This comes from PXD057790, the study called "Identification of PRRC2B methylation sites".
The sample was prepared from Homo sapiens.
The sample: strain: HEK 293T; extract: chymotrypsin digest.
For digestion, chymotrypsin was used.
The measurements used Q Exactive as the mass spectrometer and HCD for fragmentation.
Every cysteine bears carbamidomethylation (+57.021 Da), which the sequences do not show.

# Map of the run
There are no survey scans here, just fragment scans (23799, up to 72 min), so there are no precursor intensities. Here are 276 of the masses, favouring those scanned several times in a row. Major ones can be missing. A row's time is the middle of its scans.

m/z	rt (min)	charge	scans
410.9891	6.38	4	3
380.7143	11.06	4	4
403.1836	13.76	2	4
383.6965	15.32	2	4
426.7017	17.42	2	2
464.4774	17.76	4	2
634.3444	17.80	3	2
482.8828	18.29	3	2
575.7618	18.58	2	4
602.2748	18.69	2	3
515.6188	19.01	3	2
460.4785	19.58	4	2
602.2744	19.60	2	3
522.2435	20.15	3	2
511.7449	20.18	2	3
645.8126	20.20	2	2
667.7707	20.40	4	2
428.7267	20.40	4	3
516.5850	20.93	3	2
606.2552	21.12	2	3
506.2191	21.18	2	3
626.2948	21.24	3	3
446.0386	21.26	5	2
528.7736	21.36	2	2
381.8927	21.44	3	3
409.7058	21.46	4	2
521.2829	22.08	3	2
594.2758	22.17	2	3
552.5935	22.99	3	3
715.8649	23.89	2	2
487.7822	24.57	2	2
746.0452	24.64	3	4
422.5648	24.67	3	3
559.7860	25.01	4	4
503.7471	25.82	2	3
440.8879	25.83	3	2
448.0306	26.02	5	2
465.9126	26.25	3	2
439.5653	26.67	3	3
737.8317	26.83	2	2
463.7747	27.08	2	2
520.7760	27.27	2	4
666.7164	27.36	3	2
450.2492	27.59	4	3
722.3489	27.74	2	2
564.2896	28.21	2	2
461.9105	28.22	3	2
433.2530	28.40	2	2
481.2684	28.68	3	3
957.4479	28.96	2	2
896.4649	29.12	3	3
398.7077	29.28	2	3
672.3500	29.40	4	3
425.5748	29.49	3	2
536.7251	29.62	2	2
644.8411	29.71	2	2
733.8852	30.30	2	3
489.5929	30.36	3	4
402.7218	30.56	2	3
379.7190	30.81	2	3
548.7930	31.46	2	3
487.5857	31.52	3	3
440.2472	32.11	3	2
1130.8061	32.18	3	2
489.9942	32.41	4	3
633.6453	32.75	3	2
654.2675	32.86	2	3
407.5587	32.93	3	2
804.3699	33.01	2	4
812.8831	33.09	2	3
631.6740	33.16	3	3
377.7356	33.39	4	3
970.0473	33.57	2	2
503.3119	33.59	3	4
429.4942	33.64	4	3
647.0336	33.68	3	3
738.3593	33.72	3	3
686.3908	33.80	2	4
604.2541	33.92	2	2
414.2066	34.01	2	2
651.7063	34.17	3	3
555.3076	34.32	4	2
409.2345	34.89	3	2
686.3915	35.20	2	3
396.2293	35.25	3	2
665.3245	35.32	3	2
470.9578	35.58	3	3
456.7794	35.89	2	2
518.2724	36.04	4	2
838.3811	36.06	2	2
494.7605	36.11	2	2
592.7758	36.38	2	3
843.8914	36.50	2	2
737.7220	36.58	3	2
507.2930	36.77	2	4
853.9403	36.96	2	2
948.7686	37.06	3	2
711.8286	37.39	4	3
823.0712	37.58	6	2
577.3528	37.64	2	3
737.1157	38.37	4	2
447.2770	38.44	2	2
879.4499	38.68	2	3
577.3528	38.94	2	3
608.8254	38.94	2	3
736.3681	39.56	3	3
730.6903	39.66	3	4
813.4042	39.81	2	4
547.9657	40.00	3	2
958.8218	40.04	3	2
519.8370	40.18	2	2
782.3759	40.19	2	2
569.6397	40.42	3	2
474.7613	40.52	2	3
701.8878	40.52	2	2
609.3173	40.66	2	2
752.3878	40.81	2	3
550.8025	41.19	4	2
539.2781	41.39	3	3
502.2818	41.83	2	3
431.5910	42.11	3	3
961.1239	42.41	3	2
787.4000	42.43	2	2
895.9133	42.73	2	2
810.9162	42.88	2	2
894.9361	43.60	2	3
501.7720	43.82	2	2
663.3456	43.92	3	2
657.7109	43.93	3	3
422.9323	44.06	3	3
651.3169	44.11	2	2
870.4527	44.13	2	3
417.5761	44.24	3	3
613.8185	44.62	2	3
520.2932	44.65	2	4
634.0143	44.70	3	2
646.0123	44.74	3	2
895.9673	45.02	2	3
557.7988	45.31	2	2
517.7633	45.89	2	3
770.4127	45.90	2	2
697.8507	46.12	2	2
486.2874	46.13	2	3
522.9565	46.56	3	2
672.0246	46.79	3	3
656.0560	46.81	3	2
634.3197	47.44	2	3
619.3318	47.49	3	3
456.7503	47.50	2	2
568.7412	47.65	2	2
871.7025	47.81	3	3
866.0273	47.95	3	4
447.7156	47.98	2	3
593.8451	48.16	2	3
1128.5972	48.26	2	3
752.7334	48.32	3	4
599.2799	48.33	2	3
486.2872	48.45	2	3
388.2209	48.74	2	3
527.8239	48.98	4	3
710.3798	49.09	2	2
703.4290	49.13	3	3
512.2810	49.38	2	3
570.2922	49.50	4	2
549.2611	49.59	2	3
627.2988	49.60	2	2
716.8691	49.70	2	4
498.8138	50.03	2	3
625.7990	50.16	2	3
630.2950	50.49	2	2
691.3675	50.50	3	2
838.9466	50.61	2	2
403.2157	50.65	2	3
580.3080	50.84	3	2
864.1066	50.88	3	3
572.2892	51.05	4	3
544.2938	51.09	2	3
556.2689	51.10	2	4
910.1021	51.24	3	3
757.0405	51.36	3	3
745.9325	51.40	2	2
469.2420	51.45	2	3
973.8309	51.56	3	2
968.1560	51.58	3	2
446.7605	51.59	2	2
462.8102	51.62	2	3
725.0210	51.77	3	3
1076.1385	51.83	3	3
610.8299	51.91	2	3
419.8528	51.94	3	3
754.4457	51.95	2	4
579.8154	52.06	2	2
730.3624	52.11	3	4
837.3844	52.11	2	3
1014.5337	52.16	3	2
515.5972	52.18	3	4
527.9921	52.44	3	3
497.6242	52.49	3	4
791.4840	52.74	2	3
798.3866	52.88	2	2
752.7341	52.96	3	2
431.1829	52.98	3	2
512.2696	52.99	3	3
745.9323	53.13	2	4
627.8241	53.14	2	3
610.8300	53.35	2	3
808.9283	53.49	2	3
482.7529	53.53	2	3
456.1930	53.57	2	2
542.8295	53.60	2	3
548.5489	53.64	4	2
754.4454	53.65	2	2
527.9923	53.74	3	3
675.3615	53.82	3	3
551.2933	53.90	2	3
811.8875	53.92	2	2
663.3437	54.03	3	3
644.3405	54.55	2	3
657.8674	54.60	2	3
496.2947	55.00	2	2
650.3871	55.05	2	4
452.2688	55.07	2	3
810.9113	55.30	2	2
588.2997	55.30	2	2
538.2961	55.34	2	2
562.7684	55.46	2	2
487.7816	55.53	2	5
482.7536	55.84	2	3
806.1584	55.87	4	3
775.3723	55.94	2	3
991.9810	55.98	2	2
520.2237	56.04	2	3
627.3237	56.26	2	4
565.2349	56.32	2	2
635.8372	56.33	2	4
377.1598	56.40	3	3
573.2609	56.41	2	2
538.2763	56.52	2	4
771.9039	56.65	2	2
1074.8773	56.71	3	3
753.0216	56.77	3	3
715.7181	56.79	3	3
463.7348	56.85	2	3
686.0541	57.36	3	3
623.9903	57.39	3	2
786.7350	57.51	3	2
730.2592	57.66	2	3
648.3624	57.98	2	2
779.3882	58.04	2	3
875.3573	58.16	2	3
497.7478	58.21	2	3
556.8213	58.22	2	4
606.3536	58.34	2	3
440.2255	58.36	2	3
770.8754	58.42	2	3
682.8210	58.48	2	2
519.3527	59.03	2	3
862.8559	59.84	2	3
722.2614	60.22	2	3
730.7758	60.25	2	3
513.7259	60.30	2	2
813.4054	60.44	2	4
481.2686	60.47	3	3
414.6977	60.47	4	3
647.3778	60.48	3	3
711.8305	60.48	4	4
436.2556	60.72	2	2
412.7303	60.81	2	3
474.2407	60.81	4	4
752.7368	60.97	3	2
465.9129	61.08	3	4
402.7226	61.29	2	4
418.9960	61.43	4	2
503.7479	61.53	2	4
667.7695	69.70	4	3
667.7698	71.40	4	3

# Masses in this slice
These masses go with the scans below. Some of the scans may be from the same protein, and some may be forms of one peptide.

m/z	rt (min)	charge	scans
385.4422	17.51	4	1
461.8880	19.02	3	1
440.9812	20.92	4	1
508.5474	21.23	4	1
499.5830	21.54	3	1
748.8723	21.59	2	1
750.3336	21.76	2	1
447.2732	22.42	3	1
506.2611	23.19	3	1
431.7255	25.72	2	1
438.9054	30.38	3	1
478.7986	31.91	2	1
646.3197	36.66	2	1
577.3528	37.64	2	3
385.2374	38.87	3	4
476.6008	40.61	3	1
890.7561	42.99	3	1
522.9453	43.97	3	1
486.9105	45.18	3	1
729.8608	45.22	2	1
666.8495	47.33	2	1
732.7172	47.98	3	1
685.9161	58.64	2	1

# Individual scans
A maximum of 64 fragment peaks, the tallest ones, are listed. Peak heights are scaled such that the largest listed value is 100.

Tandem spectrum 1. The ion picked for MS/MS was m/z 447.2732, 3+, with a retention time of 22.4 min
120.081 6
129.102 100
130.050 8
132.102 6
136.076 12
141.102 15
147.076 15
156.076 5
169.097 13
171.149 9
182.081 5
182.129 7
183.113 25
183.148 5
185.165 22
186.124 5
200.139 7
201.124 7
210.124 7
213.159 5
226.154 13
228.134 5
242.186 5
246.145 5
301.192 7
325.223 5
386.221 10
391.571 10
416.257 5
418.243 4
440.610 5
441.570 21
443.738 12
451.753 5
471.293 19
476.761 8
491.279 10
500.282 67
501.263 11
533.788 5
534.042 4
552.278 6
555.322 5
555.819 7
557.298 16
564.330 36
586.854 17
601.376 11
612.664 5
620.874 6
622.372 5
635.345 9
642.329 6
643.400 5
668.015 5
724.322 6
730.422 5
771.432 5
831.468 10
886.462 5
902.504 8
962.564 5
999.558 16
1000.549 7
Explained peaks:
- y1 +L, 132.102
- y3 +QR, 416.257
- y5 +GK, 601.376
- y5^2+, 301.192
- y6 +E, 730.422
- y7 +T, 831.468
- y8 +A, 902.504
- y8^2+, 451.753
- y9 +P, 999.558
- y9^2+, 500.282
- y10^2+ +K, 564.330
- y11^2+ +L, 620.874
- b2 +VL, 213.159
- y9-H2O^2+, 491.279
- y10-H2O^2+, 555.322
- y10-NH3^2+, 555.819
- a2, 185.165
Sequences that fit:
- VLKPATEGKQRL [very high, 99%]
From: ATPase family AAA domain-containing protein 3A (ATAD3A, Q9NVI7)

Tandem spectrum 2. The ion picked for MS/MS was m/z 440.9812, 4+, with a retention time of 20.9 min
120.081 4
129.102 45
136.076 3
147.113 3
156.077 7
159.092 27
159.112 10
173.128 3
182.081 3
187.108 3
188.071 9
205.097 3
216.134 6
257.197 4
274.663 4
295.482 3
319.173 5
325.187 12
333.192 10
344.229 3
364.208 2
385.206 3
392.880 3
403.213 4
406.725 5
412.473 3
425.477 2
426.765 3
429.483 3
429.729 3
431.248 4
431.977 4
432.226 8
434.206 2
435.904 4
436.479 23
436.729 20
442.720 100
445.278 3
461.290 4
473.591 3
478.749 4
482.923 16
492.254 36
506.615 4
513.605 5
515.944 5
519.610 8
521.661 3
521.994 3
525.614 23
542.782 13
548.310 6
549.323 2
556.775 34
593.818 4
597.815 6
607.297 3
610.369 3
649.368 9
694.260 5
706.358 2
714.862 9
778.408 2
Explained peaks:
- y1 +W, 205.097
- y2 +K, 333.192
- y3 +K, 461.290
- y4^2+ +S, 274.663
- y5 +T, 649.368
- y5^2+, 325.187
- y6 +E, 778.408
- b7^2+, 385.206
- b8^2+ +D, 442.720
- b8^3+, 295.482
- b9^2+ +V, 492.254
- b10^2+ +E, 556.775
- b11^2+ +T, 607.297
- b13^2+ +SK, 714.862
- b14^3+ +K, 519.610
- parent-H2O^4+, 436.479
- parent-NH3^4+, 436.729
- int. SK, 216.134
- int. KK, 257.197
- int. SKK, 344.229
- int. TSKK, 445.278
- imm(W), 159.092
Sequences that fit:
- AAQRRGEDVETSKKW [very high, 99%]
From: Endothelial differentiation-related factor 1 (EDF1, O60869)

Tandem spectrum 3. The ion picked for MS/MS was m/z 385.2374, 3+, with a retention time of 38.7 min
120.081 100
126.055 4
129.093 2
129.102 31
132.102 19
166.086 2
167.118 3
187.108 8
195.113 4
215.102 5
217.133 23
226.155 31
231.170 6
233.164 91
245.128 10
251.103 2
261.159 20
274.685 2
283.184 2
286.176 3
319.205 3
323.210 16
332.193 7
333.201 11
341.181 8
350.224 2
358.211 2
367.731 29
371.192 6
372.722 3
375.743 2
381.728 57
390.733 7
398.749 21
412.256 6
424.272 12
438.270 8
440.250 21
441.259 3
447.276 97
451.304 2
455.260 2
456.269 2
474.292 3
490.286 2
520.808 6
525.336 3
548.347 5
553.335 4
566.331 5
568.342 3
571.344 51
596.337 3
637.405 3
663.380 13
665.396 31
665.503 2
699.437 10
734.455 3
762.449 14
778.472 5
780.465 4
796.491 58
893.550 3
Explained peaks:
- y1 +L, 132.102
- y2 +V, 231.170
- y4 +KD, 474.292
- y5 +P, 571.344
- y5^2+, 286.176
- y6 +K, 699.437
- y6^2+, 350.224
- y7 +P, 796.491
- y7^2+, 398.749
- y8 +P, 893.550
- y8^2+, 447.276
- y9^2+ +F, 520.808
- b2 +IF, 261.159
- b3 +P, 358.211
- b4 +P, 455.260
- y5-H2O, 553.335
- y8-H2O^2+, 438.270
- b5-NH3, 566.331
- b6-NH3, 663.380
- b6-NH3^2+, 332.193
- a2, 233.164
- int. PP-CO, 167.118
- int. DV-CO, 187.108
- int. PP, 195.113
- int. DV, 215.102
- int. FP-CO, 217.133
- int. PK, 226.155
- int. FP, 245.128
- int. PPK, 323.210
- int. PKD, 341.181
- int. PKDV, 440.250
- int. PKPK, 451.304
- int. PKPKDV, 665.396
- imm(F), 120.081
Sequences that fit:
- IFPPKPKDVL [very high, 99%]

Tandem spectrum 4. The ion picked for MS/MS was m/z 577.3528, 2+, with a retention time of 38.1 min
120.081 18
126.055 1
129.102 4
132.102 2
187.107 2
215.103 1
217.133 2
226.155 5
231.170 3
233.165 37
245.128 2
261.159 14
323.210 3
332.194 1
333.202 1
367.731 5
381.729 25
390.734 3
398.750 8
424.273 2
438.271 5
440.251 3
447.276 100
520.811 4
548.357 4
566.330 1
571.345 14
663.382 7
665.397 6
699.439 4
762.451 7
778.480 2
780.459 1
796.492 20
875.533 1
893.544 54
Same neutral mass as scan 3, at another charge. The peaks in common include that scan's y2, y5, y6, y7, y7^2+, y8, y8^2+ and y9^2+.
Explained peaks:
- y1 +L, 132.102
- y2 +V, 231.170
- y5 +PKD, 571.345
- y6 +K, 699.439
- y7 +P, 796.492
- y7^2+, 398.750
- y8 +P, 893.544
- y8^2+, 447.276
- y9^2+ +F, 520.811
- b2 +IF, 261.159
- y7-H2O, 778.480
- y8-H2O, 875.533
- y8-H2O^2+, 438.271
- b5-NH3, 566.330
- b6-NH3, 663.382
- b6-NH3^2+, 332.194
- a2, 233.165
- int. DV-CO, 187.107
- int. DV, 215.103
- int. FP-CO, 217.133
- int. PK, 226.155
- int. FP, 245.128
- int. PPK, 323.210
- int. PKDV, 440.251
- int. PPKPK, 548.357
- int. PKPKDV, 665.397
- imm(F), 120.081
Sequences that fit:
- IFPPKPKDVL [very high, 99%]

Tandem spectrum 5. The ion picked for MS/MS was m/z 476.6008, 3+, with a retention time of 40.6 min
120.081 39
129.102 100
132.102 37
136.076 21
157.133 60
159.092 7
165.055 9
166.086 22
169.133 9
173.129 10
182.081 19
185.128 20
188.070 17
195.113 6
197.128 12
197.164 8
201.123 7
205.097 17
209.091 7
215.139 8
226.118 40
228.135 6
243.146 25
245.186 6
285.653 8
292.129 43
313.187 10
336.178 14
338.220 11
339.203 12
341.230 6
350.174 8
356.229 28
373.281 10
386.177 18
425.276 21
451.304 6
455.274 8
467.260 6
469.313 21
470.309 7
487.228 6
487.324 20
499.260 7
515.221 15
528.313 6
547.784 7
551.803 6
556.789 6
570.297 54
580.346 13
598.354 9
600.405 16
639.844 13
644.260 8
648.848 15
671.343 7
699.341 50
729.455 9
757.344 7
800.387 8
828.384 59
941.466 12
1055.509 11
Explained peaks:
- y1 +L, 132.102
- y2 +L, 245.186
- y3 +K, 373.281
- y4 +N, 487.324
- y5 +L, 600.405
- y6 +E, 729.455
- b2 +AI, 185.128
- b3 +R, 341.230
- b4 +N, 455.274
- b5 +D, 570.297
- b5^2+, 285.653
- b6 +E, 699.341
- b6^2+, 350.174
- b7 +E, 828.384
- b8 +L, 941.466
- b9 +N, 1055.509
- b11^2+ +KL, 648.848
- y4-H2O, 469.313
- b11-H2O^2+, 639.844
- a2, 157.133
- a6, 671.343
- a7, 800.387
- int. LN, 228.135
- int. NK, 243.146
- int. LNK, 356.229
- int. RND, 386.177
- int. IRND, 499.260
- int. RNDE, 515.221
Sequences that fit:
- AIRNDEELNKLL [very high, 99%]
From: Histone H2A type 1-C (H2AC6, Q93077) (or a close relative)

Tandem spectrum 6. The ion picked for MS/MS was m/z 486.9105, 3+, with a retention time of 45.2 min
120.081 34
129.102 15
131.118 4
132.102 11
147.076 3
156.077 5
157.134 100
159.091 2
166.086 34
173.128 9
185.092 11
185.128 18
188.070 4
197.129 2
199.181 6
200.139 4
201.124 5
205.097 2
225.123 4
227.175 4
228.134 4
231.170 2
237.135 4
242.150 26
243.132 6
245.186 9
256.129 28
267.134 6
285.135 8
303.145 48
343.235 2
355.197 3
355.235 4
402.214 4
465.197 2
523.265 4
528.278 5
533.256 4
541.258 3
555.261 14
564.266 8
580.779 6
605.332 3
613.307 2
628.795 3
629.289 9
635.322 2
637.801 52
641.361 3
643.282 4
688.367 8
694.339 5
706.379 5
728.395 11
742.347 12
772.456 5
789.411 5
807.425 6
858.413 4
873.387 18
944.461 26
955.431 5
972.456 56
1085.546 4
Explained peaks:
- y1 +F, 166.086
- y2 +H, 303.145
- y3 +V, 402.214
- y4 +M, 533.256
- y4^2+, 267.134
- y8^2+, 523.265
- y9^2+ +D, 580.779
- y10^2+ +N, 637.801
- y11^2+ +I, 694.339
- b2 +AI, 185.128
- y2-H2O, 285.135
- y10-H2O^2+, 628.795
- y10-NH3^2+, 629.289
- a2, 157.134
- int. IN-CO, 200.139
- int. IN, 228.134
- int. VH, 237.135
- imm(F), 120.081
Sequences that fit:
- AINDRINEMVHF [very high, 99%]
From: ATPase family AAA domain-containing protein 3A (ATAD3A, Q9NVI7)

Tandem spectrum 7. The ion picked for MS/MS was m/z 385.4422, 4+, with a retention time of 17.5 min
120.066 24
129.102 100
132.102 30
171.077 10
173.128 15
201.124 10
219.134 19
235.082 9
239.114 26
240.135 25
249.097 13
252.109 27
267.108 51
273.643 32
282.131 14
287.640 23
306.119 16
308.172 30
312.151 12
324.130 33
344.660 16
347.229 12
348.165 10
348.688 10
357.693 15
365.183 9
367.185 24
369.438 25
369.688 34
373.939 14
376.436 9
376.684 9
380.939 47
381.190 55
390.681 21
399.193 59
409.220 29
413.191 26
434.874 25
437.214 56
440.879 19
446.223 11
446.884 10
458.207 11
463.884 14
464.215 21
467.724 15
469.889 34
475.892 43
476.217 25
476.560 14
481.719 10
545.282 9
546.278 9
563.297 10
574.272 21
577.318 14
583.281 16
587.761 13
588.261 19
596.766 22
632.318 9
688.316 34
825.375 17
Explained peaks:
- y1 +L, 132.102
- y2 +S, 219.134
- y3 +K, 347.229
- y5 +TE, 577.318
- y6^2+ +H, 357.693
- b2 +HE, 267.108
- b3 +G, 324.130
- b4 +L, 437.214
- b5 +H, 574.272
- b5^2+, 287.640
- b6 +N, 688.316
- b6^2+, 344.660
- b7 +H, 825.375
- b7^2+, 413.191
- b8^2+ +H, 481.719
- b10^2+ +TE, 596.766
- b11^3+ +K, 440.879
- b12^3+ +S, 469.889
- y2-H2O, 201.124
- y6-H2O^2+, 348.688
- b2-H2O, 249.097
- b3-H2O, 306.119
- b10-H2O^2+, 587.761
- a2, 239.114
- a4, 409.220
- a5, 546.278
- parent-H2O^4+, 380.939
- parent-NH3^4+, 381.190
- int. HN, 252.109
- int. GLH, 308.172
- int. TEKS, 446.223
- b10-H2O^2+ M+1, 588.261
Sequences that fit:
- HEGLHNHHTEKSL [very high, 99%]

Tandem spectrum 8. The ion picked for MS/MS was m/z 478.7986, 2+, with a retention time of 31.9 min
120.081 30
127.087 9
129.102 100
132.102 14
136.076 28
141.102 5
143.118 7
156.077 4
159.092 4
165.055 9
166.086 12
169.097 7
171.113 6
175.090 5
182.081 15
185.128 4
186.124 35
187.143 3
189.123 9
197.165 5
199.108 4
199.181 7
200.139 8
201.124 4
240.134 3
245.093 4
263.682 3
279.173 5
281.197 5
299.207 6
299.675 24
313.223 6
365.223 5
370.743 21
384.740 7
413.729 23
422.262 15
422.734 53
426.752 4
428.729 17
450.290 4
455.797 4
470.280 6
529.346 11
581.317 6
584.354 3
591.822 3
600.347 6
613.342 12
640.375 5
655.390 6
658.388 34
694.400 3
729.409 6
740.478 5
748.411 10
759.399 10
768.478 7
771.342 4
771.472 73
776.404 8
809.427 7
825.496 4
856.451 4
Explained peaks:
- y1 +L, 132.102
- y2 +G, 189.123
- y5 +RAI, 529.346
- y6 +E, 658.388
- y7 +I, 771.472
- y8^2+ +K, 450.290
- b2 +GK, 186.124
- b3 +I, 299.207
- b5 +ER, 584.354
- b6 +A, 655.390
- b7 +I, 768.478
- b7^2+, 384.740
- b8 +G, 825.496
- y2-H2O, 171.113
- y6-H2O, 640.375
- b2-NH3, 169.097
- b3-H2O, 281.197
- a7, 740.478
- parent-NH3^2+, 470.280
Sequences that fit:
- GKIERAIGL [moderate, 80%]
- GKLAREIGL [very low, 20%]
From: Endothelial differentiation-related factor 1 (EDF1, O60869), if the peptide is right

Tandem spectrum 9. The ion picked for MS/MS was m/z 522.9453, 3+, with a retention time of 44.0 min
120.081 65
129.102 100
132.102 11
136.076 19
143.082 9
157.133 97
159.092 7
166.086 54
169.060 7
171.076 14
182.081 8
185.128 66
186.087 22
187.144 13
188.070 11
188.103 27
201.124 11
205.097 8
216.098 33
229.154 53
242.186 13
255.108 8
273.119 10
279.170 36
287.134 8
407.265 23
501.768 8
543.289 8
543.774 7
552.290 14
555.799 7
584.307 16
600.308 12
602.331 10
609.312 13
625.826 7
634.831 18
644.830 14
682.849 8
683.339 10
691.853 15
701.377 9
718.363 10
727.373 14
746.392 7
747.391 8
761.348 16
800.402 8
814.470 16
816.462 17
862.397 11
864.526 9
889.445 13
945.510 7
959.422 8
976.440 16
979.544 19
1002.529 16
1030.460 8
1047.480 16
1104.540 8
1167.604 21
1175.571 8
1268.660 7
Explained peaks:
- y1 +F, 166.086
- y2 +I, 279.170
- y3 +K, 407.265
- y7, 864.526
- y8 +D, 979.544
- y9^2+ +M, 555.799
- y10 +G, 1167.604
- y10^2+, 584.307
- y11 +T, 1268.660
- y11^2+, 634.831
- y12^2+ +N, 691.853
- y13^2+ +A, 727.373
- b2 +IA, 185.128
- b10, 1047.480
- b12^2+ +IK, 644.830
- b13^2+ +I, 701.377
- y11-H2O^2+, 625.826
- y12-H2O^2+, 682.849
- y12-NH3^2+, 683.339
- y13-H2O^2+, 718.363
- b10-NH3, 1030.460
- a2, 157.133
- int. AN, 186.087
- int. NT-CO, 188.103
- int. NT, 216.098
- int. KI, 242.186
- int. NTG-H2O, 255.108
- int. NTG, 273.119
- int. ANT, 287.134
- imm(F), 120.081
Sequences that fit:
- IANTGMDTDKIKIF [very high, 99%]
From: T-complex protein 1 subunit beta (CCT2, P78371)

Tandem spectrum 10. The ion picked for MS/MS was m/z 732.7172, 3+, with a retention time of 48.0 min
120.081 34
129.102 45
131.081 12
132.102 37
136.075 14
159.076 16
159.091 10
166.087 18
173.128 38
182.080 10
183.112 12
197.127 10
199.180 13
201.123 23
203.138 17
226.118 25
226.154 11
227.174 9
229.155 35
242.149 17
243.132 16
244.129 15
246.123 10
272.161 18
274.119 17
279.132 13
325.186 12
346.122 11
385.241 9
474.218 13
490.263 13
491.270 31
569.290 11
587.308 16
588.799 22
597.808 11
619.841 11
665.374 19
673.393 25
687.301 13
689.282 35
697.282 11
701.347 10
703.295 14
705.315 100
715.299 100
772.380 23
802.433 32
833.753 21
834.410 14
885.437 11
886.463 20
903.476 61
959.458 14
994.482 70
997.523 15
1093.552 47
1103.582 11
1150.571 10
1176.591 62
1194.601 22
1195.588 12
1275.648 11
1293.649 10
Explained peaks:
- y1 +L, 132.102
- y2 +A, 203.138
- y6, 673.393
- y7 +E, 802.433
- y8 +T, 903.476
- y10 +TV, 1103.582
- b2 +SA, 159.076
- b3 +L, 272.161
- b4 +I, 385.241
- b9, 994.482
- b10 +V, 1093.552
- b11 +T, 1194.601
- b11^2+, 597.808
- b12 +V, 1293.649
- b18^2+, 997.523
- y8-NH3, 886.463
- y14-H2O^2+, 772.380
- b11-H2O, 1176.591
- b11-H2O^2+, 588.799
- b12-H2O, 1275.648
- a2, 131.081
- int. TED, 346.122
- int. TEDK, 474.218
Sequences that fit:
- SALILHDDEVTVTEDKINAL [very high, 99%]
From: Large ribosomal subunit protein P1 (RPLP1, P05386)

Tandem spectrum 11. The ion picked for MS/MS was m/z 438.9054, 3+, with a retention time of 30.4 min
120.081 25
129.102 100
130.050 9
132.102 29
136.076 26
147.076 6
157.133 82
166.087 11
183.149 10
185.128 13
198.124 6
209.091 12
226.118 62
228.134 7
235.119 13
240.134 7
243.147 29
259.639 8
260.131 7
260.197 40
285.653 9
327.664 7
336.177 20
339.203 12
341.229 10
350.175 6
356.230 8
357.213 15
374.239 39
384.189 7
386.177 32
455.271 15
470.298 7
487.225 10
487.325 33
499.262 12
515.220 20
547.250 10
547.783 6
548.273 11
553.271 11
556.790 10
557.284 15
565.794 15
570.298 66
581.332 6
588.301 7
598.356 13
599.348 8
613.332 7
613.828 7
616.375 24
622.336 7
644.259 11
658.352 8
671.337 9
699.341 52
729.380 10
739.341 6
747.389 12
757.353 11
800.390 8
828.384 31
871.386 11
Relative to scan 5, this peptide measures about 113.09 Da lighter. Shared peaks include that scan's b3, b4, b5, b5^2+, b6, b6^2+, b7 and y1. Shifted by that mass: that scan's y3 to 260.197 (y2 here), y4 to 374.239 (y3 here), y5 to 487.325 (y4 here).
Explained peaks:
- y1 +L, 132.102
- y2 +K, 260.197
- y3 +N, 374.239
- y4 +L, 487.325
- y9^2+, 565.794
- y10^2+ +I, 622.336
- b2 +AI, 185.128
- b3 +R, 341.229
- b4 +N, 455.271
- b5 +D, 570.298
- b5^2+, 285.653
- b6 +E, 699.341
- b6^2+, 350.175
- b7 +E, 828.384
- y3-H2O, 356.230
- y3-NH3, 357.213
- y4-NH3, 470.298
- y5-H2O, 598.356
- y9-H2O^2+, 556.790
- y9-NH3^2+, 557.284
- y10-H2O^2+, 613.332
- y10-NH3^2+, 613.828
- b5-NH3, 553.271
- a2, 157.133
- a7, 800.390
- int. LN, 228.134
- int. NK, 243.147
- int. RND, 386.177
- int. IRND, 499.262
- int. RNDE, 515.220
Sequences that fit:
- AIRNDEELNKL [very high, 99%]
From: Histone H2A type 1-C (H2AC6, Q93077) (or a close relative)

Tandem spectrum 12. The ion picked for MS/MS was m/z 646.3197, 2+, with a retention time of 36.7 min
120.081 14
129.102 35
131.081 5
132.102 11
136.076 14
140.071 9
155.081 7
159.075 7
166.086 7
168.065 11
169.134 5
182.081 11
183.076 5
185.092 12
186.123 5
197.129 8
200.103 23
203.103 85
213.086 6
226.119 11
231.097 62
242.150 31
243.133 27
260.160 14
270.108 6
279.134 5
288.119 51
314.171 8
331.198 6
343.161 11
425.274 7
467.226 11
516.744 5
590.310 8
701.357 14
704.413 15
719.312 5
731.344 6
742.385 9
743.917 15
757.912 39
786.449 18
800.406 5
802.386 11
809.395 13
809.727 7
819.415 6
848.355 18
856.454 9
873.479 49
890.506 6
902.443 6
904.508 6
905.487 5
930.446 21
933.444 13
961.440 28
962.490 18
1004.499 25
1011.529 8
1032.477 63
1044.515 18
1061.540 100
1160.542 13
Explained peaks:
- y1 +L, 132.102
- y2 +Q, 260.160
- y3 +A, 331.198
- y7, 786.449
- y8 +S, 873.479
- y10 +GM, 1061.540
- b2 +TE, 231.097
- b3 +G, 288.119
- b7, 719.312
- b8 +E, 848.355
- b9 +I, 961.440
- b10 +A, 1032.477
- b10^2+, 516.744
- b11 +Q, 1160.542
- y2-H2O, 242.150
- y2-NH3, 243.133
- y3-NH3, 314.171
- y8-NH3, 856.454
- y10-NH3, 1044.515
- b2-H2O, 213.086
- b3-H2O, 270.108
- a2, 203.103
- a9, 933.444
- int. AQ, 200.103
Sequences that fit:
- TEGMSGREIAQL [very high, 99%]
From: ATPase family AAA domain-containing protein 3A (ATAD3A, Q9NVI7) (or a close relative)

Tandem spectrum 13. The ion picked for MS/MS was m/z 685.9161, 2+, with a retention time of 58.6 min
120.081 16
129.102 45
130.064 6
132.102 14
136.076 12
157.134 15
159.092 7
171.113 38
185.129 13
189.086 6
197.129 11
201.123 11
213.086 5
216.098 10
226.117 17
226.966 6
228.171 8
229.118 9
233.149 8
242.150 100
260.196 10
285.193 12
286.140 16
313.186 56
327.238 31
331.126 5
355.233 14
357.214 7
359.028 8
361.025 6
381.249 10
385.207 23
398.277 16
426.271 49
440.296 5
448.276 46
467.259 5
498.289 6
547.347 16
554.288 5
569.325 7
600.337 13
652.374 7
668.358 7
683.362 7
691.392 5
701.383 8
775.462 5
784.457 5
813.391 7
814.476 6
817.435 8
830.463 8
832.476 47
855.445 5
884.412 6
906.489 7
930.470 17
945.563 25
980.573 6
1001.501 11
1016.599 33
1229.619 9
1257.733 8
Explained peaks:
- y1 +L, 132.102
- y2 +T, 233.149
- y4 +KS, 448.276
- y5 +V, 547.347
- y7 +DL, 775.462
- y8 +G, 832.476
- y9 +I, 945.563
- y10 +A, 1016.599
- y13 +GAI, 1257.733
- b2 +IG, 171.113
- b3 +A, 242.150
- b4 +I, 355.233
- b5 +A, 426.271
- y8-H2O, 814.476
- a4, 327.238
- a5, 398.277
- int. AI-CO, 157.134
- int. AI, 185.129
- int. ST, 189.086
- int. DL-CO, 201.123
- int. VK, 228.171
- int. DL, 229.118
- int. IGD, 286.140
- int. GAIA, 313.186
- int. GDLV, 385.207
Sequences that fit:
- IGAIAIGDLVKSTL [very high, 99%]
From: T-complex protein 1 subunit beta (CCT2, P78371)

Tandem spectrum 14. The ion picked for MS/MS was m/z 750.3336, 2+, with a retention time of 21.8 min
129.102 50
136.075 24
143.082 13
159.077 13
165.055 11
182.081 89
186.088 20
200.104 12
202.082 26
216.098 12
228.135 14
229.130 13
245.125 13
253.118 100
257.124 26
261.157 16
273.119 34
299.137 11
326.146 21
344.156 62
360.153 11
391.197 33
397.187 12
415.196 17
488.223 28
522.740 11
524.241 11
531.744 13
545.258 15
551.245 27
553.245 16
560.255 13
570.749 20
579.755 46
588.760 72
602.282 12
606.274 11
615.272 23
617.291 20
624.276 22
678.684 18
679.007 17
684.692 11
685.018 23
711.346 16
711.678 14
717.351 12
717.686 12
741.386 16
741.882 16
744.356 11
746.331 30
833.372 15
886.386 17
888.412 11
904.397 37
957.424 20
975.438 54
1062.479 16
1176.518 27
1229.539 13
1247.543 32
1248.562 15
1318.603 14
Explained peaks:
- y1 +Y, 182.081
- y2 +A, 253.118
- b4, 360.153
- b6 +KE, 617.291
- b7 +E, 746.331
- b8 +S, 833.372
- b9 +A, 904.397
- b10 +A, 975.438
- b10^2+, 488.223
- b11 +S, 1062.479
- b11^2+, 531.744
- b12^2+ +G, 560.255
- b13 +G, 1176.518
- b13^2+, 588.760
- b14 +A, 1247.543
- b14^2+, 624.276
- b15 +A, 1318.603
- b9-H2O, 886.386
- b10-H2O, 957.424
- b11-H2O^2+, 522.740
- b12-H2O^2+, 551.245
- b13-H2O^2+, 579.755
- b14-H2O, 1229.539
- b14-H2O^2+, 615.272
- int. AA, 143.082
- int. SA, 159.077
- int. GGA, 186.088
- int. GAA, 200.104
- int. SGG, 202.082
- int. SQ, 216.098
- int. GGAA, 257.124
- int. ASGG, 273.119
- imm(Y), 136.075
Sequences that fit:
- GSSQKEESAASGGAAY [very high, 99%]
From: Thyroid hormone receptor-associated protein 3 (THRAP3, Q9Y2W1)

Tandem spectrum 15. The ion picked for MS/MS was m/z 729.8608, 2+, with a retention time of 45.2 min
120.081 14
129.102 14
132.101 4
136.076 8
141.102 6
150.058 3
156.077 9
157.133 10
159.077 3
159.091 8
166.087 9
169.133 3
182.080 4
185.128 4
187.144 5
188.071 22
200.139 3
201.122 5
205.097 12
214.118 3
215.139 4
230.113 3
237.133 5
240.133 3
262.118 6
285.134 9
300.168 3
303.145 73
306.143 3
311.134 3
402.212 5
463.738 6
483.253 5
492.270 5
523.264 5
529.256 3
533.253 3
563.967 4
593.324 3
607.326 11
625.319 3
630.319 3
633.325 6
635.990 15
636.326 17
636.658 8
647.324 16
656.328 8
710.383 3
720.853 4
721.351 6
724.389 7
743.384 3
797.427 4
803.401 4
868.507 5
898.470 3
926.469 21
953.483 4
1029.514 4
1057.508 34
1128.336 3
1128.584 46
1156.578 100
The same neutral mass as scan 6, in a different charge state and at about the same time. The peaks in common include scan 6's b2, y1, y2, y3, y4 and y8^2+.
Explained peaks:
- y1 +F, 166.087
- y2 +H, 303.145
- y3 +V, 402.212
- y4 +M, 533.253
- y8^2+, 523.264
- b2 +AI, 185.128
- b7, 797.427
- b8 +E, 926.469
- b8^2+, 463.738
- b9 +M, 1057.508
- b9^2+, 529.256
- b10 +V, 1156.578
- b11^2+ +H, 647.324
- y2-H2O, 285.134
- a2, 157.133
- a8, 898.470
- a9, 1029.514
- a10, 1128.584
- parent-H2O^2+, 720.853
- parent-NH3^2+, 721.351
- int. VH, 237.133
- imm(F), 120.081
Sequences that fit:
- AINDRINEMVHF [very high, 99%]
From: ATPase family AAA domain-containing protein 3A (ATAD3A, Q9NVI7)

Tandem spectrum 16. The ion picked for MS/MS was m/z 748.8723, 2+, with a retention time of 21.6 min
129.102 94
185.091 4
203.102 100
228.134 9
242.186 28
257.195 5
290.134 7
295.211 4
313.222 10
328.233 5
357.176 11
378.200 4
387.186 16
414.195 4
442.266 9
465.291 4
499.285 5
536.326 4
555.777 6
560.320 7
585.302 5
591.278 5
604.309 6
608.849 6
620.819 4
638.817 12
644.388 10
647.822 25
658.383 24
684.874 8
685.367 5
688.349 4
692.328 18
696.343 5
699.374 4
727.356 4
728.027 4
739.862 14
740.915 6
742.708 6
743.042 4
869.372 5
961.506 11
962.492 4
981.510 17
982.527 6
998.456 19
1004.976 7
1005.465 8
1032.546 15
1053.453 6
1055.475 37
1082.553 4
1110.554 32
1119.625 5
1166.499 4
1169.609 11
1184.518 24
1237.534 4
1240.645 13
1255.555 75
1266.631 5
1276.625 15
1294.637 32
Explained peaks:
- y2 +PS, 203.102
- y3 +S, 290.134
- y4 +P, 387.186
- y10, 998.456
- y11 +G, 1055.475
- y12 +E, 1184.518
- y13 +A, 1255.555
- y14^2+ +K, 692.328
- b2 +LK, 242.186
- b3 +A, 313.222
- b4 +E, 442.266
- b5 +G, 499.285
- b10, 981.510
- b11 +E, 1110.554
- b11^2+, 555.777
- b12^2+ +P, 604.309
- b13 +S, 1294.637
- b13^2+, 647.822
- b14^2+ +P, 696.343
- y2-H2O, 185.091
- y12-H2O, 1166.499
- y13-H2O, 1237.534
- b3-H2O, 295.211
- b13-H2O, 1276.625
- b13-H2O^2+, 638.817
- a11, 1082.553
- parent-H2O^2+, 739.862
Sequences that fit:
- LKAEGPGRGDEPSPS [very high, 99%]
From: ATPase family AAA domain-containing protein 3A (ATAD3A, Q9NVI7)

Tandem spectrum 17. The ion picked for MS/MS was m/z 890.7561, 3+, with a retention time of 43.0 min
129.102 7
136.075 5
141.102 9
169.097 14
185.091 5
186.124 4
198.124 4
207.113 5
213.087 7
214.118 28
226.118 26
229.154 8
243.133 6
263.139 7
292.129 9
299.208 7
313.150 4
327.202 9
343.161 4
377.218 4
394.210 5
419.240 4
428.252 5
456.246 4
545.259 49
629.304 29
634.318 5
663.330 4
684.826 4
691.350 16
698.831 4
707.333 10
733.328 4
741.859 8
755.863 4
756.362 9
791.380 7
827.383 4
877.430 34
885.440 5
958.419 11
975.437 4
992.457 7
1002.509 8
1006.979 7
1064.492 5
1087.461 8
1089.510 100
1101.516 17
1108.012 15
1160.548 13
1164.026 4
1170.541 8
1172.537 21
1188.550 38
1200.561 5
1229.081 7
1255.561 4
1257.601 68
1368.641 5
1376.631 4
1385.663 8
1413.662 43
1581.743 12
Explained peaks:
- y2 +PF, 263.139
- y3 +R, 419.240
- y6 +GSQ, 691.350
- y7 +W, 877.430
- y8 +D, 992.457
- y9 +P, 1089.510
- y9^2+, 545.259
- y10 +A, 1160.548
- y11 +P, 1257.601
- y11^2+, 629.304
- y12 +Q, 1385.663
- y13^2+ +P, 741.859
- y18^2+, 1006.979
- y19^2+ +D, 1064.492
- y20^2+ +S, 1108.012
- y21^2+ +E, 1172.537
- y22^2+ +L, 1229.081
- b3 +GGV, 214.118
- b4 +L, 327.202
- b5 +E, 456.246
- b9, 885.440
- b11 +SE, 1101.516
- b12 +S, 1188.550
- b14 +PQ, 1413.662
- b14^2+, 707.333
- b15^2+ +P, 755.863
- b16 +A, 1581.743
- b16^2+, 791.380
- y8-NH3, 975.437
- y12-NH3, 1368.641
- y12-NH3^2+, 684.826
- y21-NH3^2+, 1164.026
- b12-H2O, 1170.541
- a3, 186.124
- a4, 299.208
- a5, 428.252
- int. PA-CO, 141.102
- int. PA, 169.097
- int. SP, 185.091
- int. PQ-CO, 198.124
- int. PD, 213.087
- int. PQ, 226.118
- int. LE, 243.133
- int. SPQ, 313.150
- int. PQPA, 394.210
Sequences that fit:
- GGVLESDARSESPQPAPDWGSQRPF [very high, 99%]
From: HCLS1-associated protein X-1 (HAX1, O00165)

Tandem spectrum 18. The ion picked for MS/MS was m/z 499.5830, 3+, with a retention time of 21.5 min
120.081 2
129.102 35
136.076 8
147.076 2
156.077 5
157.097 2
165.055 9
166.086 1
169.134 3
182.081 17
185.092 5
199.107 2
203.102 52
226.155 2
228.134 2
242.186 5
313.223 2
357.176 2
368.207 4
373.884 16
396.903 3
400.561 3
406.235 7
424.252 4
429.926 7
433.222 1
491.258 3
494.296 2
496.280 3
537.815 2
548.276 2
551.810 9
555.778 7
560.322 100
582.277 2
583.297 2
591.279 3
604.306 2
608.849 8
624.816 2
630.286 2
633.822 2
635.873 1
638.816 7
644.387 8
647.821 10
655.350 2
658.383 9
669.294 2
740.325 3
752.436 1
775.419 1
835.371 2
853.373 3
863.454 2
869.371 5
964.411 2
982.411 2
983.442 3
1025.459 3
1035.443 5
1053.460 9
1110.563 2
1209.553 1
Same neutral mass as scan 16, at another charge and at about the same time. Recurring here: scan 16's b2, b3, b11^2+, b12^2+, b13^2+ and y2.
Explained peaks:
- y2 +PS, 203.102
- b2 +LK, 242.186
- b3 +A, 313.223
- b10^2+, 491.258
- b11^2+ +E, 555.778
- b12^2+ +P, 604.306
- b13^2+ +S, 647.821
- y2-H2O, 185.092
- b4-H2O, 424.252
- b13-H2O^2+, 638.816
Sequences that fit:
- LKAEGPGRGDEPSPS [high, 90%]
From: ATPase family AAA domain-containing protein 3A (ATAD3A, Q9NVI7)

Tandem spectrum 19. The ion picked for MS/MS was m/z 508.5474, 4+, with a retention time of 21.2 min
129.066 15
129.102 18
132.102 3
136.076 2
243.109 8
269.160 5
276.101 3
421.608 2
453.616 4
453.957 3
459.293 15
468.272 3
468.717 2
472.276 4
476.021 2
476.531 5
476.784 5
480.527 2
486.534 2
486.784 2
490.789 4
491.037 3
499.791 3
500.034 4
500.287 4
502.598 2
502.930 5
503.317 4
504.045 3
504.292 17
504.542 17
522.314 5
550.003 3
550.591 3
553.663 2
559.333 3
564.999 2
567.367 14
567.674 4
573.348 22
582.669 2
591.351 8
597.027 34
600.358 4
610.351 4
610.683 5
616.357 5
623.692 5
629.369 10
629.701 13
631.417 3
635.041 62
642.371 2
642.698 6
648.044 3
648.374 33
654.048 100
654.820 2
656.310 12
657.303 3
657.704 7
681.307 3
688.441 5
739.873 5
Explained peaks:
- y1 +L, 132.102
- y2 +H, 269.160
- y4 +PR, 522.314
- y8^2+, 503.317
- y9^2+ +K, 567.367
- y10^2+ +K, 631.417
- y11^2+ +N, 688.441
- y11^3+, 459.293
- y14^3+ +ARD, 573.348
- y15^3+ +A, 597.027
- y16^3+ +N, 635.041
- y16^4+, 476.531
- y17^3+ +G, 654.048
- y17^4+, 490.789
- b2 +AG, 129.066
- b3 +N, 243.109
- b7, 656.310
- parent-H2O^4+, 504.045
- parent-NH3^4+, 504.292
- y16^4+ M+1, 476.784
- y17^4+ M+1, 491.037
- parent-NH3^4+ M+1, 504.542
Sequences that fit:
- AGNAARDNKKTRIIPRHL [very high, 99%]
From: Histone H2A type 1-C (H2AC6, Q93077) (or a close relative)

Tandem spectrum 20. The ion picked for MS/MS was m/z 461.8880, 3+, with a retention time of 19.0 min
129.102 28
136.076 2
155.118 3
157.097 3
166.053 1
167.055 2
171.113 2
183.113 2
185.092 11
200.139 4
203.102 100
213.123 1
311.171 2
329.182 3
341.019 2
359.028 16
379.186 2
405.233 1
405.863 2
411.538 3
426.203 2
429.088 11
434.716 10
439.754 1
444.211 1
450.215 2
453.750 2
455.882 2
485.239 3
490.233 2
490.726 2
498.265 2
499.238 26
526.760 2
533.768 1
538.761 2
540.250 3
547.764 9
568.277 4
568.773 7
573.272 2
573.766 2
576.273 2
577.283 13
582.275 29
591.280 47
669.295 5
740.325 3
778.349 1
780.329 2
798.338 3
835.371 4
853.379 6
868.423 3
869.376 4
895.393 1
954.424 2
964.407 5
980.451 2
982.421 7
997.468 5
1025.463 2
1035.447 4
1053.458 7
Relative to scan 18, this peptide measures about 113.09 Da lighter. Shared peaks include that scan's y2. Shifted by that mass, divided by the ion's charge: that scan's b3 to 200.139 (b2 here), b10^2+ to 434.716 (b9^2+ here), b11^2+ to 499.238 (b10^2+ here), b12^2+ to 547.764 (b11^2+ here), b13^2+ to 591.280 (b12^2+ here).
Explained peaks:
- y2 +PS, 203.102
- b2 +KA, 200.139
- b3 +E, 329.182
- b9, 868.423
- b9^2+, 434.716
- b10 +E, 997.468
- b10^2+, 499.238
- b11^2+ +P, 547.764
- b12^2+ +S, 591.280
- y2-H2O, 185.092
- b2-NH3, 183.113
- b3-H2O, 311.171
- b9-NH3^2+, 426.203
- b10-NH3, 980.451
- b10-H2O^2+, 490.233
- b10-NH3^2+, 490.726
- b11-H2O^2+, 538.761
- b12-H2O^2+, 582.275
- parent-H2O^3+, 455.882
Sequences that fit:
- KAEGPGRGDEPSPS [high, 90%]
From: ATPase family AAA domain-containing protein 3A (ATAD3A, Q9NVI7)

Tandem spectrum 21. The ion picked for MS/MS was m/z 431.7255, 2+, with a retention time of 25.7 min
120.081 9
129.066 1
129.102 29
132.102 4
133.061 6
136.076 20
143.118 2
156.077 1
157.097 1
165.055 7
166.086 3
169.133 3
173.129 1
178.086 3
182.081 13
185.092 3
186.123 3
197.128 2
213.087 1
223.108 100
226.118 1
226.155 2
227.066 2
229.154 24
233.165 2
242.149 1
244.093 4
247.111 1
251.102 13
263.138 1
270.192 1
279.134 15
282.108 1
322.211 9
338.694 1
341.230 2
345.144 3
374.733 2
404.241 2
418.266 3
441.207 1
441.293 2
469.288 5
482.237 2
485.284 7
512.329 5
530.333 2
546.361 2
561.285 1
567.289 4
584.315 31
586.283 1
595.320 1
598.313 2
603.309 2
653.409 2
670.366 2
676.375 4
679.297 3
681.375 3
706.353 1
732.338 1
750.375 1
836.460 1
Explained peaks:
- y1 +Y, 182.081
- y2 +P, 279.134
- b2 +RL, 270.192
- b3 +A, 341.230
- b4 +Q, 469.288
- b5 +D, 584.315
- b5-NH3, 567.289
- a4, 441.293
- imm(Y), 136.076
Sequences that fit:
- RLAQDPY [very high, 98%]
From: Protein SON (SON, P18583)

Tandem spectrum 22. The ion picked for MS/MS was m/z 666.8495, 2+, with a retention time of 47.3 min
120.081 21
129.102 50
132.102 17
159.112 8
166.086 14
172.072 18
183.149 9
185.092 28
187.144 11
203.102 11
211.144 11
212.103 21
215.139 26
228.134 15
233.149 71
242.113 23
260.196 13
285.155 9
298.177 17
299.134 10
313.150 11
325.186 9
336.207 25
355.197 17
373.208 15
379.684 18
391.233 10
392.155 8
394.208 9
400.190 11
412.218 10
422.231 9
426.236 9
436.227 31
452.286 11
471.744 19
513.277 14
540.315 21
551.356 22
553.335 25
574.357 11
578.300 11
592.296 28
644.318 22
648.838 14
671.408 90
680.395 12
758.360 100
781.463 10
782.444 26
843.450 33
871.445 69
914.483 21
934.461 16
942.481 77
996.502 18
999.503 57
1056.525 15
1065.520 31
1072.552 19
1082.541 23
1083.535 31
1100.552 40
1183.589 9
Explained peaks:
- y1 +L, 132.102
- y2 +T, 233.149
- b3 +RQD, 400.190
- b4 +L, 513.277
- b5 +M, 644.318
- b6 +N, 758.360
- b6^2+, 379.684
- b7 +I, 871.445
- b7^2+, 436.227
- b8 +A, 942.481
- b8^2+, 471.744
- b9 +G, 999.503
- b10 +T, 1100.552
- y2-H2O, 215.139
- y4-H2O, 373.208
- b10-H2O, 1082.541
- b11-H2O, 1183.589
- b11-H2O^2+, 592.296
- a7, 843.450
- a8, 914.483
- a10, 1072.552
- int. TT-H2O, 185.092
- int. TT, 203.102
- int. NI, 228.134
Sequences that fit:
- RQDLMNIAGTTL [very high, 99%]
From: T-complex protein 1 subunit beta (CCT2, P78371)

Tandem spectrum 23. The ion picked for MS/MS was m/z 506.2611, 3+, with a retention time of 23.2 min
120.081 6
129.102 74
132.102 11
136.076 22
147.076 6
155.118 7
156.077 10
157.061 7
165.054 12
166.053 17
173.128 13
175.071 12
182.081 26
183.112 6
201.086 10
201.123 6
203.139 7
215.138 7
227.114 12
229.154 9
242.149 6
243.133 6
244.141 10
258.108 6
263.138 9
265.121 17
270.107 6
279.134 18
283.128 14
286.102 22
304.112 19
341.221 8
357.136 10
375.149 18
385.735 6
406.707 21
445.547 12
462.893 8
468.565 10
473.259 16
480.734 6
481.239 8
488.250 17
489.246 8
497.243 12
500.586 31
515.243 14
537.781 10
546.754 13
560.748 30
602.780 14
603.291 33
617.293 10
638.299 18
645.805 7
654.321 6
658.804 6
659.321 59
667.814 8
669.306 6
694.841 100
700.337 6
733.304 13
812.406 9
Explained peaks:
- y1 +L, 132.102
- y8^2+, 473.259
- y9^2+ +E, 537.781
- y12^2+ +GAD, 659.321
- y13^2+ +A, 694.841
- b2-NH3, 183.112
- parent-NH3^3+, 500.586
Sequences that fit:
- KAGADEERAETARL [high, 90%]
From: T-complex protein 1 subunit beta (CCT2, P78371)

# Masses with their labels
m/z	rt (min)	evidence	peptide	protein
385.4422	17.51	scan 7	HEGLHNHHTEKSL	-
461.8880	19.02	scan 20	KAEGPGRGDEPSPS	ATAD3A
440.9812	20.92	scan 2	AAQRRGEDVETSKKW	EDF1
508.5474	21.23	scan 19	AGNAARDNKKTRIIPRHL	H2AC6 (or a close relative)
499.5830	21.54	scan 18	LKAEGPGRGDEPSPS	ATAD3A
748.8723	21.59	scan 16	LKAEGPGRGDEPSPS	ATAD3A
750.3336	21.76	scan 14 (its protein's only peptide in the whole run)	GSSQKEESAASGGAAY	THRAP3 (rests on one peptide)
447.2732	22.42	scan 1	VLKPATEGKQRL	ATAD3A
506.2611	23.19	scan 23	KAGADEERAETARL	CCT2
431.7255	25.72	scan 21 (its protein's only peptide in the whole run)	RLAQDPY	SON (rests on one peptide)
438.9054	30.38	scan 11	AIRNDEELNKL	H2AC6 (or a close relative)
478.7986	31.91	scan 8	GKIERAIGL (uncertain)	EDF1, if the peptide is right
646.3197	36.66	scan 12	TEGMSGREIAQL	ATAD3A (or a close relative)
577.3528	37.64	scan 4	IFPPKPKDVL	-
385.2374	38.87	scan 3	IFPPKPKDVL	-
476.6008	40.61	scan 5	AIRNDEELNKLL	H2AC6 (or a close relative)
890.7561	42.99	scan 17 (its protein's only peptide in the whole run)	GGVLESDARSESPQPAPDWGSQRPF	HAX1 (rests on one peptide)
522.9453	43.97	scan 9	IANTGMDTDKIKIF	CCT2
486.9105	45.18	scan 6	AINDRINEMVHF	ATAD3A
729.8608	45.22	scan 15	AINDRINEMVHF	ATAD3A
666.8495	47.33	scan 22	RQDLMNIAGTTL	CCT2
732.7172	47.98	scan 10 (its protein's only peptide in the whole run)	SALILHDDEVTVTEDKINAL	RPLP1 (rests on one peptide)
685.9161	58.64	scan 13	IGAIAIGDLVKSTL	CCT2

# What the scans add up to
- Scans 1, 6, 12, 15, 16, 18 and 20: 5 peptides of ATPase family AAA domain-containing protein 3A (ATAD3A, Q9NVI7). These scans cover residues 462-473, 493-504, 522-533 and 572-586 of its 586 residues. 1 of the peptides could also come from a close relative.
- Scans 5, 11 and 19: 3 peptides of Histone H2A type 1-C (H2AC6, Q93077). These scans cover residues 67-84 and 87-98 of its 130 residues. Each could also come from a close relative.
- Scans 9, 13, 22 and 23: 4 peptides of T-complex protein 1 subunit beta (CCT2, P78371). These scans cover residues 13-26, 30-43, 156-167 and 239-252 of its 535 residues.